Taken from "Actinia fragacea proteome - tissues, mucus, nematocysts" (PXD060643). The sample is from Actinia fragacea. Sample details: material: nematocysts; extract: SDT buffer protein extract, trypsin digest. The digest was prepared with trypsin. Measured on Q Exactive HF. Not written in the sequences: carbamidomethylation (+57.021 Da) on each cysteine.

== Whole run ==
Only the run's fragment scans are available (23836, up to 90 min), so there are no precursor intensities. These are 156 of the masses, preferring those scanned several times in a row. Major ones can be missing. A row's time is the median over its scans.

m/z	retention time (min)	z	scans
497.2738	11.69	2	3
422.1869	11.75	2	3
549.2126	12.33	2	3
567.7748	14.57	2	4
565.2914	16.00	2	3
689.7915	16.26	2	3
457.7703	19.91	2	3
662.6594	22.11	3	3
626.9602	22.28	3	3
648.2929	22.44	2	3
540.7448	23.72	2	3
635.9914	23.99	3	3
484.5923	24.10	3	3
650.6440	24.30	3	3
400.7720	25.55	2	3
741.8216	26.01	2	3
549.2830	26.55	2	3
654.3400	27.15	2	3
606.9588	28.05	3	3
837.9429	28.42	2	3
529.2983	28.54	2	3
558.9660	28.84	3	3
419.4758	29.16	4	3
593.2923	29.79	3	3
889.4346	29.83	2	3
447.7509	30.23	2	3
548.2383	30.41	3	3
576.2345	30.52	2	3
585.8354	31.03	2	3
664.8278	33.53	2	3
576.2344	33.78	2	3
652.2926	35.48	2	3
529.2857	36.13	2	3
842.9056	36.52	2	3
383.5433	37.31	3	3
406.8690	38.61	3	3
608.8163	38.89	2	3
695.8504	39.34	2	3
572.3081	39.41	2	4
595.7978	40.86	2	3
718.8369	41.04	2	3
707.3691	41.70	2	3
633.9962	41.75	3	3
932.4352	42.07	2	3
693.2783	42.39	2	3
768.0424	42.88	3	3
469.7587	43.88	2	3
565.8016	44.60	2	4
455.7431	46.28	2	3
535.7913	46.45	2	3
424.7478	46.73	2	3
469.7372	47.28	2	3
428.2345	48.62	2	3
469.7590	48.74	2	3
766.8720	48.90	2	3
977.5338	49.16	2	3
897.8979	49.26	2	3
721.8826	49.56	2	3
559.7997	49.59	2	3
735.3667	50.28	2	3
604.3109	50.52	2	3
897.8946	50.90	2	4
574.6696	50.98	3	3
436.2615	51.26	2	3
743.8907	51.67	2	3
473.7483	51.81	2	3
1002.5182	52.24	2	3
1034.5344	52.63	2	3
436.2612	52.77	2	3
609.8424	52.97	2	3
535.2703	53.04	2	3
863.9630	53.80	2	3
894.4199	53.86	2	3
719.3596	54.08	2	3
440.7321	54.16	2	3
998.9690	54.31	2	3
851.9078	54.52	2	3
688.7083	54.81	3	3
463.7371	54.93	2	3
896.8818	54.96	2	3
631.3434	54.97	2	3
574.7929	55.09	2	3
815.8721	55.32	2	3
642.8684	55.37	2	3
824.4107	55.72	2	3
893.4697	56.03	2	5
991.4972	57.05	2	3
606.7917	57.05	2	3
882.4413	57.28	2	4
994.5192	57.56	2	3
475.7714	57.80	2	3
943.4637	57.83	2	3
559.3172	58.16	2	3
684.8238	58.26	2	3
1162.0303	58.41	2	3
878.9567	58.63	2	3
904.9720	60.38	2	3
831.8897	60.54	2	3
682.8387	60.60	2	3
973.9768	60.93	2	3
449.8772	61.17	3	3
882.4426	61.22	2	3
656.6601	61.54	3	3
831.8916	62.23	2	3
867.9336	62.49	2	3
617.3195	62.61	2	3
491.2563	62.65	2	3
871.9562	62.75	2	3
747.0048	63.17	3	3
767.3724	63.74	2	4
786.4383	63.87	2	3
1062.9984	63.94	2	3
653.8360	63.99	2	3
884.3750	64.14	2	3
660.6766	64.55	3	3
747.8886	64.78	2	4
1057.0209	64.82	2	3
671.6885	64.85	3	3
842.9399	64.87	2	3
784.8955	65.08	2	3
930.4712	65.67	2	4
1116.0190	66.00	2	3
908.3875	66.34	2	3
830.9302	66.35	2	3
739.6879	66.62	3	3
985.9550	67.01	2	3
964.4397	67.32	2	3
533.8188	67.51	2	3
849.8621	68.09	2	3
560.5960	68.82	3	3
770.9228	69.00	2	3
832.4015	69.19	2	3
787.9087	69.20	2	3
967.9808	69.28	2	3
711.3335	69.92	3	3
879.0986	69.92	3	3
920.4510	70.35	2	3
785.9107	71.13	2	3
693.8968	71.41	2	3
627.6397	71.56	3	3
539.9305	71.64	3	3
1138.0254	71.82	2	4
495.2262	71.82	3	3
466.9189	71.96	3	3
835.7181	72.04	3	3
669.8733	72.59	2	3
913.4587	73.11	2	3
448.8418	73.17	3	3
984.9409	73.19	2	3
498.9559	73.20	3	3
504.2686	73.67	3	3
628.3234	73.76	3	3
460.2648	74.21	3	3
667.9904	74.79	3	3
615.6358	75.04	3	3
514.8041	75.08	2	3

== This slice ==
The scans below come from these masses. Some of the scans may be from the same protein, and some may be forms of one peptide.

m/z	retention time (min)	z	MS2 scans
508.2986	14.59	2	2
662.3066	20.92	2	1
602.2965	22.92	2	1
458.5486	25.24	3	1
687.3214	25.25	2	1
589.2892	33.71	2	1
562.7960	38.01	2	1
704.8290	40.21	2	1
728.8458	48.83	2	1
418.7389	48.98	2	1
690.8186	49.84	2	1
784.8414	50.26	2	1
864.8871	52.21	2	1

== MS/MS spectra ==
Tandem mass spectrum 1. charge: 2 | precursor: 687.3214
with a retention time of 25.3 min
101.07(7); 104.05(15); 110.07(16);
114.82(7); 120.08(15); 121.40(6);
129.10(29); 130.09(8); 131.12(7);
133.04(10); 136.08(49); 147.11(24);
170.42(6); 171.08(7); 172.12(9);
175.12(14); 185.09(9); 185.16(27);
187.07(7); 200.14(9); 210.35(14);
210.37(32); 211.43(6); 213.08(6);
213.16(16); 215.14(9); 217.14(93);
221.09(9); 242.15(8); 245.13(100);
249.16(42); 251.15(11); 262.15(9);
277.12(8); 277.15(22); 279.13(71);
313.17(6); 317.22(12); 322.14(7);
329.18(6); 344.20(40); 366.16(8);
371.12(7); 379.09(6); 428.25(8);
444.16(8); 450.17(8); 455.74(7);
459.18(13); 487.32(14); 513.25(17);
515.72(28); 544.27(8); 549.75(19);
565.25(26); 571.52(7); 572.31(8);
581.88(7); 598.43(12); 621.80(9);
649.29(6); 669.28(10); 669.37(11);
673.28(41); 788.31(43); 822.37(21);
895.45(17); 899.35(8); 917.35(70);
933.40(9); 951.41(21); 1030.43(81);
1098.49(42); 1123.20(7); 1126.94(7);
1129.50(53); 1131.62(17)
Assignments: 104.05: imm M; 110.07: imm H; 133.04: imm C(cam); 175.12: y1; 185.16: int(LV-CO); 213.16: int(LV); 217.14: a2; 245.13: b2; 262.15: y2; 344.20: b3; 450.17: y7-H2O^2+; 459.18: y7^2+; 513.25: y4; 515.72: y8^2+; 565.25: y9^2+; 621.80: y10^2+; 673.28: y5; 788.31: y6; 899.35: y7-H2O; 917.35: y7; 1030.43: y8; 1129.50: y9
Putative peptide: MLVIEDCHNSR - secure
Protein: T-complex protein 1 subunit epsilon (LOC116295640, A0A6P8I3I3, Actinia tenebrosa)

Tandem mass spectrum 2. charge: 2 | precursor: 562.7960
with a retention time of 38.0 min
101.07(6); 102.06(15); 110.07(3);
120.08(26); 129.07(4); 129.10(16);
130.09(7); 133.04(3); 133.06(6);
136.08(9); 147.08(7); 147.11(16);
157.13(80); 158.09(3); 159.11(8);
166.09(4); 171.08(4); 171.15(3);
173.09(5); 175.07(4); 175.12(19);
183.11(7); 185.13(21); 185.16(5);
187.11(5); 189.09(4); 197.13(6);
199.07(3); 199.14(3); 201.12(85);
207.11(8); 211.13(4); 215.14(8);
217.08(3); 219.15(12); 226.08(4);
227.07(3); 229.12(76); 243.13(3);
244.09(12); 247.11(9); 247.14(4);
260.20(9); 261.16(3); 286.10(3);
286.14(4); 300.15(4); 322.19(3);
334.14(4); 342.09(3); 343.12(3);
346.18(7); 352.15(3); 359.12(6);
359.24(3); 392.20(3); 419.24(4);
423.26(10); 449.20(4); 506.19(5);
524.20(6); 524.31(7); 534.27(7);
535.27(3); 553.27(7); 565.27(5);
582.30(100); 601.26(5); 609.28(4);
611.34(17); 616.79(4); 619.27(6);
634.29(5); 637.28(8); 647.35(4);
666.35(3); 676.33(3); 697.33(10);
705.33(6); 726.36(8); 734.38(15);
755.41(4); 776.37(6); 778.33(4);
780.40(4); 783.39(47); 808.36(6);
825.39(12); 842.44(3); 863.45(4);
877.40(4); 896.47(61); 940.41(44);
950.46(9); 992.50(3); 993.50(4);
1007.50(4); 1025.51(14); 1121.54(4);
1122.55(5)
Assignments: 102.06: imm E; 129.10: y1-H2O; 130.09: y1-NH3; 136.08: imm Y; 147.11: y1; 201.12: a2; 229.12: b2; 260.20: y2; 286.14: int(LGD); 300.15: int(ELG); 334.14: int(STY-H2O); 352.15: int(STY); 392.20: y7^2+; 423.26: y3; 524.31: y4; 611.34: y5; 726.36: y6; 783.39: y7; 896.47: y8; 1007.50: y9-H2O; 1025.51: y9
Putative peptide: VELGDSTYIK - secure
Protein: Bifunctional glutamate/proline--tRNA ligase (LOC116297965, A0A6P8IBH0, Actinia tenebrosa)

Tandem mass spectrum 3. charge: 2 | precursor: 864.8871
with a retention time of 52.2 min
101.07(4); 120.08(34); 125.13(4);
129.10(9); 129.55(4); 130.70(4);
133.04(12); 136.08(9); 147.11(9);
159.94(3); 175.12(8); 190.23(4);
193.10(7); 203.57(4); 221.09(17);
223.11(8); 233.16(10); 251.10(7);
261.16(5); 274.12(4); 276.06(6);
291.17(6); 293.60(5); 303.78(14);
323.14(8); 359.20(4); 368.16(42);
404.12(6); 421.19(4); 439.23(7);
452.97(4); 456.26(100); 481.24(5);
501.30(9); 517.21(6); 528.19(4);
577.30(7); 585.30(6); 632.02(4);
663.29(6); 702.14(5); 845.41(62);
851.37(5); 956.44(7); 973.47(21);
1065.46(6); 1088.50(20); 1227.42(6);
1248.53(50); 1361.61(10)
Assignments: 101.07: imm Q; 120.08: imm F; 133.04: imm C(cam); 136.08: imm Y; 175.12: y1; 193.10: a2; 221.09: b2; 233.16: int(FI-CO); 261.16: int(FI); 274.12: int(IC); 276.06: int(CD); 359.20: y3; 368.16: b3; 404.12: int(CDQ); 421.19: int(FIC); 439.23: y4-NH3; 456.26: y4; 481.24: b4; 517.21: int(ICDQ); 585.30: y5; 845.41: y7; 956.44: y8-NH3; 973.47: y8; 1088.50: y9; 1248.53: y10; 1361.61: y11
Putative peptide: GYFICDQPYEPPSR - secure
Protein: Bifunctional glutamate/proline--tRNA ligase (LOC116297965, A0A6P8IBH0, Actinia tenebrosa)

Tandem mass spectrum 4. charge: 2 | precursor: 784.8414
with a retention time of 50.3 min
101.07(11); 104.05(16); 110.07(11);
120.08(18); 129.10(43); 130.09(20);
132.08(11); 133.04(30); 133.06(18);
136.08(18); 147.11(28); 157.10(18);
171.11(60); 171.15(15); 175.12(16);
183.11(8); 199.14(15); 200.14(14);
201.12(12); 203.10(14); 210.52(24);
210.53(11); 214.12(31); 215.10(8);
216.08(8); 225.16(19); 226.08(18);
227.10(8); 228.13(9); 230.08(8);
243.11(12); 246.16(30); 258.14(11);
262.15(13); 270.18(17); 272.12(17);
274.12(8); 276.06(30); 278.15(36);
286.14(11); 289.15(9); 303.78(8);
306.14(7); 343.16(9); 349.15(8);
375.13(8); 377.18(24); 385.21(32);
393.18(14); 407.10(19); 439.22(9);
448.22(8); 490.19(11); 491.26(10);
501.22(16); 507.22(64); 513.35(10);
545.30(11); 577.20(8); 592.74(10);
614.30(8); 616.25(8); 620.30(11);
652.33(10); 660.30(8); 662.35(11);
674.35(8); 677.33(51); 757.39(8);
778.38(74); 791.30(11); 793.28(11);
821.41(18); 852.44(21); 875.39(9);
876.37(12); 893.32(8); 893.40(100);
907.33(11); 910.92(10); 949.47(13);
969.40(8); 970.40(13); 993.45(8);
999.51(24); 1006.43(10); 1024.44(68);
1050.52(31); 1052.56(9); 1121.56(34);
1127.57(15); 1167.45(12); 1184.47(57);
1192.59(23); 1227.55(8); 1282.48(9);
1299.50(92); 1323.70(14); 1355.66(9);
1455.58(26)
Assignments: 104.05: imm M; 129.10: y1-H2O; 130.09: y1-NH3; 133.04: imm C(cam); 147.11: y1; 157.10: int(GV); 171.11: b2; 200.14: int(IN-CO); 215.10: int(VD); 228.13: int(IN); 230.08: int(ND); 270.18: b3; 272.12: int(GVD); 276.06: int(DC); 278.15: y2; 343.16: int(IND); 375.13: int(VDC); 385.21: b4; 393.18: y3; 407.10: int(DCM); 490.19: y4-NH3; 507.22: y4; 592.74: y10^2+; 620.30: y5; 660.30: y6-NH3; 677.33: y6; 778.38: y7; 791.30: b7; 875.39: y8-H2O; 876.37: y8-NH3; 893.40: y8; 1006.43: y9-H2O; 1024.44: y9; 1167.45: y10-NH3; 1184.47: y10; 1282.48: y11-NH3; 1299.50: y11; 1455.58: y13
Putative peptide: LGVDCMDTGINDMK - secure
Protein: T-complex protein 1 subunit epsilon (LOC116295640, A0A6P8I3I3, Actinia tenebrosa)

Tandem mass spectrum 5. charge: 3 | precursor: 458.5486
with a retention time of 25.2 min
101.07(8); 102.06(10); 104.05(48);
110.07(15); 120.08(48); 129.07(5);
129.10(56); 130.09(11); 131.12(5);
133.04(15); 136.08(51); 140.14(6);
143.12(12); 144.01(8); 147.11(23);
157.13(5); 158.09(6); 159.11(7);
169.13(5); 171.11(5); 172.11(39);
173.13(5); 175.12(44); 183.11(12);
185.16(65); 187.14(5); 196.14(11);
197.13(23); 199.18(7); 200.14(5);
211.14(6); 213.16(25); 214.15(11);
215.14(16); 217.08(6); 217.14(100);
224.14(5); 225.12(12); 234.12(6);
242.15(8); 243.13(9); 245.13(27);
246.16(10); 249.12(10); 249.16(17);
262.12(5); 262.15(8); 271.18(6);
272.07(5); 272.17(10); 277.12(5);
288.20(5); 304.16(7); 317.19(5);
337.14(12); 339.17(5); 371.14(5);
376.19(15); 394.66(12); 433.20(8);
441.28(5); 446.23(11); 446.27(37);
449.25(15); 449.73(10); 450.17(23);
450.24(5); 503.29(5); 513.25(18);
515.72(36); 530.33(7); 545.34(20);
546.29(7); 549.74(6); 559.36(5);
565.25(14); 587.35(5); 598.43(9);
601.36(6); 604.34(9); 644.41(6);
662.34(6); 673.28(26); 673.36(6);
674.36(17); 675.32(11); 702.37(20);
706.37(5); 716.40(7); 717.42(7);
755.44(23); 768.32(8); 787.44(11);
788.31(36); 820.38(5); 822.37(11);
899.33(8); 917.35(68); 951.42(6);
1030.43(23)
The same neutral mass as scan 1, at another charge and at about the same time. Shared peaks include scan 1's y2, y4, y5, y6, y7, y8, y8^2+ and y9^2+.
Assignments: 102.06: imm E; 104.05: imm M; 110.07: imm H; 133.04: imm C(cam); 158.09: y1-NH3; 175.12: y1; 217.14: a2; 245.13: b2; 262.15: y2; 337.14: y5^2+; 376.19: y3; 394.66: y6^2+; 450.17: y7-H2O^2+; 513.25: y4; 515.72: y8^2+; 565.25: y9^2+; 673.28: y5; 788.31: y6; 899.33: y7-H2O; 917.35: y7; 1030.43: y8
Putative peptide: MLVIEDCHNSR - secure
Protein: T-complex protein 1 subunit epsilon (LOC116295640, A0A6P8I3I3, Actinia tenebrosa)

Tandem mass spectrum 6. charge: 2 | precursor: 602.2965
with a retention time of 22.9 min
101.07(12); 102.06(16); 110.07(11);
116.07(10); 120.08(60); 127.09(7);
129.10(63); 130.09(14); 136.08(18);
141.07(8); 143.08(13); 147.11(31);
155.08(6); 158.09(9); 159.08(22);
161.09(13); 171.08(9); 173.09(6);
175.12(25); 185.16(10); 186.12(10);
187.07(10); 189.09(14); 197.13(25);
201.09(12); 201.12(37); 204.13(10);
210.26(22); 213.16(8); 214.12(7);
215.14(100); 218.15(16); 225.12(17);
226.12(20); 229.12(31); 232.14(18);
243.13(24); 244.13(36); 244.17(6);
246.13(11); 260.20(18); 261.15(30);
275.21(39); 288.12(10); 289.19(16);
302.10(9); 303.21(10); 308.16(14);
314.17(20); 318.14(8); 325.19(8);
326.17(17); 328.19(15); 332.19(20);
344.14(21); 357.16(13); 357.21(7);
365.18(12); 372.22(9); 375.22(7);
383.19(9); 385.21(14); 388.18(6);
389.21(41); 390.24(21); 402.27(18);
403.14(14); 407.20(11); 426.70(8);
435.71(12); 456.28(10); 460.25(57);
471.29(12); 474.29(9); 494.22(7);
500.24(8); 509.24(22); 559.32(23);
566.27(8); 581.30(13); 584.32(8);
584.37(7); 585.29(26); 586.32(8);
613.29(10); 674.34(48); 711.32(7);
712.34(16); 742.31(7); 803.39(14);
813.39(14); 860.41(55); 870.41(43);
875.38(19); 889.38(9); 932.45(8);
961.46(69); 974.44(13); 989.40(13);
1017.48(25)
Assignments: 102.06: a1; 129.10: y1-H2O; 130.09: y1-NH3; 147.11: y1; 186.12: y2-H2O; 204.13: y2; 215.14: a2; 225.12: b2-H2O; 243.13: b2; 244.13: y3-NH3; 261.15: y3; 288.12: int(TGE); 302.10: int(GED); 326.17: b3-H2O; 332.19: y4; 344.14: int(EDV); 383.19: b4-H2O; 389.21: y5; 403.14: int(TGED); 460.25: y6; 559.32: y7; 674.34: y8; 803.39: y9; 860.41: y10; 961.46: y11
Putative peptide: ELTGEDVAGAGGK - secure
Protein: Bifunctional glutamate/proline--tRNA ligase (LOC116297965, A0A6P8IBH0, Actinia tenebrosa)

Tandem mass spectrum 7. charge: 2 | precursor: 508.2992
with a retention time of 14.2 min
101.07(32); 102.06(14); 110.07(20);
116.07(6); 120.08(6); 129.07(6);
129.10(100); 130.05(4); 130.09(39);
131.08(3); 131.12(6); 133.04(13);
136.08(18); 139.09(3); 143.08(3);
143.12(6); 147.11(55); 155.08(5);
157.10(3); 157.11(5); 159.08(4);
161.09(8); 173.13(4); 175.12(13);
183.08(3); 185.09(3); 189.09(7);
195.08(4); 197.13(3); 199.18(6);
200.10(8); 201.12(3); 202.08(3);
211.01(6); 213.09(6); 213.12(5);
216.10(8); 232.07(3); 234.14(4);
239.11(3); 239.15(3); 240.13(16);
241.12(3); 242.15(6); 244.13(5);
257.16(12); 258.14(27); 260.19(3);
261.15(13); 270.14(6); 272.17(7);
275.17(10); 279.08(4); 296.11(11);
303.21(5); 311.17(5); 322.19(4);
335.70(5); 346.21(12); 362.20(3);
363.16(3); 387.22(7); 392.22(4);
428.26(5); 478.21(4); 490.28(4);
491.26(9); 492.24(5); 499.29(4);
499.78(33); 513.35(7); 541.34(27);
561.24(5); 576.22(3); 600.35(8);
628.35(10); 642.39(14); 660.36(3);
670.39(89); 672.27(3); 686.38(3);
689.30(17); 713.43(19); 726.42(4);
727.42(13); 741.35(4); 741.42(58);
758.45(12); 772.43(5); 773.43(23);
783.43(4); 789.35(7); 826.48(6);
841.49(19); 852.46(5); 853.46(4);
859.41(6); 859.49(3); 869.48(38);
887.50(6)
Assignments: 101.07: imm Q; 102.06: imm E; 129.10: y1-H2O; 130.09: y1-NH3; 147.11: y1; 257.16: y2-H2O; 258.14: y2-NH3; 275.17: y2; 335.70: b6^2+; 346.21: y3; 428.26: b4; 499.29: precursor-H2O^2+; 499.78: precursor-NH3^2+; 513.35: a5; 541.34: b5; 642.39: a6; 670.39: b6; 713.43: a7; 741.42: b7; 841.49: a8; 852.46: b8-NH3; 859.49: y8; 869.48: b8
Putative peptide: RLTGLEAQK - secure
Protein: T-complex protein 1 subunit epsilon (LOC116295640, A0A6P8I3I3, Actinia tenebrosa)

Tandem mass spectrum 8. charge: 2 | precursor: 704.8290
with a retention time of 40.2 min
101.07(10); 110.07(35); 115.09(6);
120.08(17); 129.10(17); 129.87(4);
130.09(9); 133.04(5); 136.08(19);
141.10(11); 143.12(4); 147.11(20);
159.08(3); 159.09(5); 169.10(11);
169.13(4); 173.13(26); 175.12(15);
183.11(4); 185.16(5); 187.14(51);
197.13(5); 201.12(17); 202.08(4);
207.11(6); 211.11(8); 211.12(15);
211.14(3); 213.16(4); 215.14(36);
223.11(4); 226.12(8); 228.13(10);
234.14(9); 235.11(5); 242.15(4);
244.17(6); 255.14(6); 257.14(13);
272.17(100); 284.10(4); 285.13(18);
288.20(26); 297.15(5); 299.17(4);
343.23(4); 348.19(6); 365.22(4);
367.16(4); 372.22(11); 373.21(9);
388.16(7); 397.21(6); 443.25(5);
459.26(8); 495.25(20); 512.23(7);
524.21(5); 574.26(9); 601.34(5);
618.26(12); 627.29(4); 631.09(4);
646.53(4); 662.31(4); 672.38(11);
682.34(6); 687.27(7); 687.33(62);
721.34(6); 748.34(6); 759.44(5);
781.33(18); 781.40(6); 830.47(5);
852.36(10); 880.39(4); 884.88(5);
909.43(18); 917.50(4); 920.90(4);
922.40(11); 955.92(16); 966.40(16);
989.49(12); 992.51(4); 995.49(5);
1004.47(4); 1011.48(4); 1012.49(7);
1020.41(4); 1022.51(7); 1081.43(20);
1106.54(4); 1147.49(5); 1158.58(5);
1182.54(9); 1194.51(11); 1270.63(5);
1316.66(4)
Assignments: 133.04: imm C(cam); 136.08: imm Y; 175.12: y1; 187.14: a2; 197.13: b2-H2O; 215.14: b2; 255.14: y2-NH3; 272.17: y2; 443.25: b4; 618.26: y5; 781.33: y6; 852.36: y7; 966.40: y8; 1081.43: y9; 1194.51: y10
Putative peptide: TLIDNAYACDPR - secure
Protein: DnaJ homolog subfamily C member 2 (LOC116301084, A0A6P8IGU4, Actinia tenebrosa)
Likely co-fragmented peptide: INCLSTDFSPQK (2+, m/z 705.34): 147.11: y1; 228.13: b2; 372.22: y3; 388.16: b3; 459.26: y4; 721.34: y6; 909.43: y8; 1022.51: y9; 1182.54: y10

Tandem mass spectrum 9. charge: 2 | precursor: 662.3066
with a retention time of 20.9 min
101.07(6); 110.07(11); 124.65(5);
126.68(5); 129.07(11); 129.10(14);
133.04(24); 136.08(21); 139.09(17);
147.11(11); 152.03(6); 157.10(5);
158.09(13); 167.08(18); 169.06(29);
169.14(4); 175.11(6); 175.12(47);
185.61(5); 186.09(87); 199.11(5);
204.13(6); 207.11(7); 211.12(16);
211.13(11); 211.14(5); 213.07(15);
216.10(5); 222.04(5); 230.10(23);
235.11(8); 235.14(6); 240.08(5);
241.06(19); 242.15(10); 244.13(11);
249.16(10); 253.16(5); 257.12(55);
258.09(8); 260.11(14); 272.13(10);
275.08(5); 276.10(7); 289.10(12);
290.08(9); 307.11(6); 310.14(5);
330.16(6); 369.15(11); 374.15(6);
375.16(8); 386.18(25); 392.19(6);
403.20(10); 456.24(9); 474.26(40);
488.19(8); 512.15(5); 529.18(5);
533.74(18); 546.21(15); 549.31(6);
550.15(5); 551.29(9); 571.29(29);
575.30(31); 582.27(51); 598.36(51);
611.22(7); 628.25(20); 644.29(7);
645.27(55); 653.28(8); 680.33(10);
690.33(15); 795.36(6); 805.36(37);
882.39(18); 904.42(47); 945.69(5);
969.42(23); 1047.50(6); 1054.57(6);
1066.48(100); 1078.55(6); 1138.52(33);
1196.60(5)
Assignments: 101.07: imm Q; 129.10: y1-H2O; 136.08: imm Y; 147.11: y1; 158.09: a2; 169.06: b2-NH3; 186.09: b2; 257.12: b3; 456.24: y4-H2O; 474.26: y4; 575.30: y5; 690.33: y6; 805.36: y7; 904.42: y8; 1138.52: y10
Putative peptide: GQAYVDDTPTEK - secure
Protein: Bifunctional glutamate/proline--tRNA ligase (LOC116297965, A0A6P8IBH0, Actinia tenebrosa)

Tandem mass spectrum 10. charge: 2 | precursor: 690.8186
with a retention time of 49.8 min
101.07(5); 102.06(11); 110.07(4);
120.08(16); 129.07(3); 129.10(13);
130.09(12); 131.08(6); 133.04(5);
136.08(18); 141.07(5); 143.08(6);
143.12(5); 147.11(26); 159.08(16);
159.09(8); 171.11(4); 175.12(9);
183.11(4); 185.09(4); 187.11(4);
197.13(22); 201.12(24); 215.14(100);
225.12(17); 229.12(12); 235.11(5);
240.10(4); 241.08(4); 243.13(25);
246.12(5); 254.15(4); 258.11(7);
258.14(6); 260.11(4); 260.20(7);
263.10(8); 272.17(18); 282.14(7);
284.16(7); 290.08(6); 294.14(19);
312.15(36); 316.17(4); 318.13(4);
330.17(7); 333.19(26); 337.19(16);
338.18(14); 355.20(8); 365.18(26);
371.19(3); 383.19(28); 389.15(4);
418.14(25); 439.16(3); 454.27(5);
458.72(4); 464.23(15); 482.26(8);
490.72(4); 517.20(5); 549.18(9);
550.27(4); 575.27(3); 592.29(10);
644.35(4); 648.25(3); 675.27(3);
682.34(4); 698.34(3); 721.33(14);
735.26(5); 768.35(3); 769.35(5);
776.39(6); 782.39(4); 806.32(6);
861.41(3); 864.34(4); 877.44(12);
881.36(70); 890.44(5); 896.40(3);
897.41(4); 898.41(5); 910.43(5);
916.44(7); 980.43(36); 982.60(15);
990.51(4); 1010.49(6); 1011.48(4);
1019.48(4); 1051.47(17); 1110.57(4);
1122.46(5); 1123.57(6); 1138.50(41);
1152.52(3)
Assignments: 101.07: imm Q; 102.06: a1; 129.10: y1-H2O; 130.09: y1-NH3; 131.08: int(SA-CO); 133.04: imm C(cam); 141.07: int(SA-H2O); 143.12: int(AV-CO); 147.11: y1; 159.08: int(SA); 159.09: imm W; 171.11: int(AV); 183.11: int(LS-H2O); 201.12: int(LS); 215.14: a2; 225.12: b2-H2O; 240.10: int(EQ-H2O); 243.13: b2; 258.11: int(EQ); 258.14: int(SAV); 260.11: int(VC); 290.08: int(CE); 312.15: b3-H2O; 316.17: y2-NH3; 318.13: int(MW); 330.17: b3; 333.19: y2; 383.19: b4-H2O; 389.15: int(VCE); 418.14: int(CEQ); 464.23: y3; 482.26: b5-H2O; 490.72: y7^2+; 517.20: int(VCEQ); 549.18: int(CEQM); 575.27: y4-NH3; 592.29: y4; 721.33: y5; 864.34: y6-NH3; 881.36: y6; 980.43: y7; 1051.47: y8; 1138.50: y9
Putative peptide: ELSAVCEQMWK - secure
Protein: Uridylate-specific endoribonuclease (LOC116293595, A0A6P8HW80, Actinia tenebrosa)

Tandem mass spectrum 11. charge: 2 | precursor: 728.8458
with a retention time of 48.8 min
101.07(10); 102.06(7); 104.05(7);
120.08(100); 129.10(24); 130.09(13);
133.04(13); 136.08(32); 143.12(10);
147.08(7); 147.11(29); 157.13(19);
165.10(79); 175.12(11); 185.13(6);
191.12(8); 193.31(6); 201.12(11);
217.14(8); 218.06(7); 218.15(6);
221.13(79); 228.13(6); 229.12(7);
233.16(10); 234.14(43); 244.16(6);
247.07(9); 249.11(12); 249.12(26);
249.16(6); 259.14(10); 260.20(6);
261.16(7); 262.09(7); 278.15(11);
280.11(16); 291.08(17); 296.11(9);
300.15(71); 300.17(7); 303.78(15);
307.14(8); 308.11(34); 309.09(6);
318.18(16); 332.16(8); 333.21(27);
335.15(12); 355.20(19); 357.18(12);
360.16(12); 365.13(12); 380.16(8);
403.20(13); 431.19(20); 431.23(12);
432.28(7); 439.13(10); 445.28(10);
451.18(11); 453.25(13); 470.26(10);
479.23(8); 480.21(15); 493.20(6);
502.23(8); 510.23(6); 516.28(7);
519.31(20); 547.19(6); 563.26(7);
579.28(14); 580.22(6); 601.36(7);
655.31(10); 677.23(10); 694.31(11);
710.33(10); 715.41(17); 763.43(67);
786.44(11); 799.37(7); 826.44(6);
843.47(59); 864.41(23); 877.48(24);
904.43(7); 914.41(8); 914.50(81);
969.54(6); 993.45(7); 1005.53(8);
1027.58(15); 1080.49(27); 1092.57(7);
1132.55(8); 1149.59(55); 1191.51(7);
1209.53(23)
Assignments: 101.07: imm Q; 120.08: imm F; 129.10: y1-H2O; 130.09: y1-NH3; 133.04: imm C(cam); 147.11: y1; 234.14: y2; 280.11: a2; 308.11: b2; 332.16: int(PFS); 333.21: y3; 365.13: b3; 431.23: int(PFSV); 432.28: y4; 519.31: y5; 580.22: b5; 655.31: y12^2+; 677.23: b6-NH3; 763.43: y7; 877.48: y8; 1005.53: y9; 1092.57: y10; 1149.59: y11
Putative peptide: FCGSQNPFSVVSK - secure
Protein: Bifunctional glutamate/proline--tRNA ligase (LOC116297965, A0A6P8IBH0, Actinia tenebrosa)
Likely co-fragmented peptide: ALDMIAGANGVQVAK (2+, m/z 729.39): 185.13: b2; 218.15: y2; 300.15: b3; 431.19: b4; 445.28: y4; 601.36: y6; 715.41: y7; 786.44: y8; 843.47: y9; 914.50: y10; 1027.58: y11

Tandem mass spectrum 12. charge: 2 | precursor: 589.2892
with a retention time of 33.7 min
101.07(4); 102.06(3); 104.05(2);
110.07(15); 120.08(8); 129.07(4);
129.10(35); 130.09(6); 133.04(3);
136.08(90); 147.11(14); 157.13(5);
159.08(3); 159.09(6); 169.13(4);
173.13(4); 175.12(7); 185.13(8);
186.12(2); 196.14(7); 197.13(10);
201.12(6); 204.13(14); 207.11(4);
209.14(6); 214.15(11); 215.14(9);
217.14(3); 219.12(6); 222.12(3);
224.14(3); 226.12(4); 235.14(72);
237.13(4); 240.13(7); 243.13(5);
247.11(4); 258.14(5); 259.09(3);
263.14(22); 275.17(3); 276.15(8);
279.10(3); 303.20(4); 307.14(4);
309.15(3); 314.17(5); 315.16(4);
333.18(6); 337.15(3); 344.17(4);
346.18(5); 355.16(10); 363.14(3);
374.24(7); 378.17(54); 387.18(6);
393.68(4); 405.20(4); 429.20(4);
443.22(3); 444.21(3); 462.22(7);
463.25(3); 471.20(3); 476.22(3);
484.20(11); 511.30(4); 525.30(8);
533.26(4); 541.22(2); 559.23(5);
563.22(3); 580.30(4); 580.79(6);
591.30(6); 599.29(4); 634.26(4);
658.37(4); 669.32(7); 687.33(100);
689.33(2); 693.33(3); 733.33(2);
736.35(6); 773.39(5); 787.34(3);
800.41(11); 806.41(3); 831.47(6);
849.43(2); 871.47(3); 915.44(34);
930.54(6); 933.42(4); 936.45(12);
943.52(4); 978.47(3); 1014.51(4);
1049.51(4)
Assignments: 101.07: int(GA-CO); 102.06: imm E; 129.07: int(GA); 129.10: y1-H2O; 130.09: y1-NH3; 136.08: imm Y; 147.11: y1; 186.12: y2-H2O; 204.13: y2; 226.12: int(PGA); 235.14: a2; 259.09: int(EE); 263.14: b2; 315.16: y3-H2O; 333.18: y3; 344.17: y7^2+; 355.16: int(PGAE); 378.17: b3; 444.21: y4-H2O; 462.22: y4; 484.20: int(PGAEE); 533.26: y5; 541.22: int(PGAEEG); 669.32: y7-H2O; 687.33: y7; 800.41: y8; 915.44: y9; 1014.51: y10
Putative peptide: YVDLPGAEEGK - secure
Protein: Bifunctional glutamate/proline--tRNA ligase (LOC116297965, A0A6P8IBH0, Actinia tenebrosa)

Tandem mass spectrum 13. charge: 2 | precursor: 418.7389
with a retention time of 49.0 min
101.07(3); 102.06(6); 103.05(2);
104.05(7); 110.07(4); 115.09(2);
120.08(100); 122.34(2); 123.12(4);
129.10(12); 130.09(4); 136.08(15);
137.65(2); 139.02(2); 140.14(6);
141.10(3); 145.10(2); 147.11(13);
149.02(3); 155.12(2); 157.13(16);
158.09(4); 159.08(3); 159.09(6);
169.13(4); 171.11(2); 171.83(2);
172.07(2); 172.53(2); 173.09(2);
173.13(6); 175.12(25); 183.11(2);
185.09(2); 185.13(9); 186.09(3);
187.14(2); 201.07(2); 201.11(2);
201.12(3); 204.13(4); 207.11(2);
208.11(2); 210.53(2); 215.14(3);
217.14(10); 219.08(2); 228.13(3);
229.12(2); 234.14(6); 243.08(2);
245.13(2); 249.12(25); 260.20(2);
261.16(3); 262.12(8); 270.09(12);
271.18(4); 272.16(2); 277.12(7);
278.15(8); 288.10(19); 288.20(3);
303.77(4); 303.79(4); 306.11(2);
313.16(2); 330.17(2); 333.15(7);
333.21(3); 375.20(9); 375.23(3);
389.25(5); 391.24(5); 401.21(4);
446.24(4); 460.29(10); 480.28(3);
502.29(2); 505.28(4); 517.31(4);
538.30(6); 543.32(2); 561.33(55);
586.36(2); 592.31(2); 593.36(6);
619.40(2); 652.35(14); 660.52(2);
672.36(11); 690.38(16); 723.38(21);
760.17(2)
Assignments: 104.05: imm M; 120.08: imm F; 129.10: y1-H2O; 130.09: y1-NH3; 147.11: y1; 157.13: a2; 185.13: b2; 278.15: y2; 333.15: int(AFN); 375.20: int(FNL); 391.24: y3; 446.24: b4; 505.28: y4; 652.35: y5; 723.38: y6
Putative peptide: IAFNLMK - secure
Protein: NACHT, LRR and PYD domains-containing protein 12-like (LOC116298583, A0A6P8I4Y3, Actinia tenebrosa)

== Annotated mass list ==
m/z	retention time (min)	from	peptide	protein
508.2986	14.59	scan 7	RLTGLEAQK	T-complex protein 1 subunit epsilon (A0A6P8I3I3)
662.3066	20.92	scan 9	GQAYVDDTPTEK	Bifunctional glutamate/proline--tRNA ligase (A0A6P8IBH0)
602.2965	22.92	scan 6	ELTGEDVAGAGGK	Bifunctional glutamate/proline--tRNA ligase (A0A6P8IBH0)
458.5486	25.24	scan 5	MLVIEDCHNSR	T-complex protein 1 subunit epsilon (A0A6P8I3I3)
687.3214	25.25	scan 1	MLVIEDCHNSR	T-complex protein 1 subunit epsilon (A0A6P8I3I3)
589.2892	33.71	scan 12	YVDLPGAEEGK	Bifunctional glutamate/proline--tRNA ligase (A0A6P8IBH0)
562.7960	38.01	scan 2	VELGDSTYIK	Bifunctional glutamate/proline--tRNA ligase (A0A6P8IBH0)
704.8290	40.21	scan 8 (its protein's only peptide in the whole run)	TLIDNAYACDPR	DnaJ homolog subfamily C member 2 (A0A6P8IGU4) (rests on one peptide)
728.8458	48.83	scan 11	FCGSQNPFSVVSK	Bifunctional glutamate/proline--tRNA ligase (A0A6P8IBH0)
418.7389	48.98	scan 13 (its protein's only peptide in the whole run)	IAFNLMK	NACHT, LRR and PYD domains-containing protein 12-like (A0A6P8I4Y3) (rests on one peptide)
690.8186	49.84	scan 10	ELSAVCEQMWK	Uridylate-specific endoribonuclease (A0A6P8HW80)
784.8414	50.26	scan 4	LGVDCMDTGINDMK	T-complex protein 1 subunit epsilon (A0A6P8I3I3)
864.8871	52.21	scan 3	GYFICDQPYEPPSR	Bifunctional glutamate/proline--tRNA ligase (A0A6P8IBH0)

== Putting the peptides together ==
- Scans 1, 4, 5 and 7: 3 peptides of T-complex protein 1 subunit epsilon (LOC116295640, A0A6P8I3I3, Actinia tenebrosa). These scans cover residues 33-41, 377-387 and 495-508 of its 546 residues.
- Scans 2, 3, 6, 9, 11 and 12: 6 peptides of Bifunctional glutamate/proline--tRNA ligase (LOC116297965, A0A6P8IBH0, Actinia tenebrosa). These scans cover residues 67-76, 185-197, 227-237, 327-338, 716-729 and 912-924 of its 1470 residues.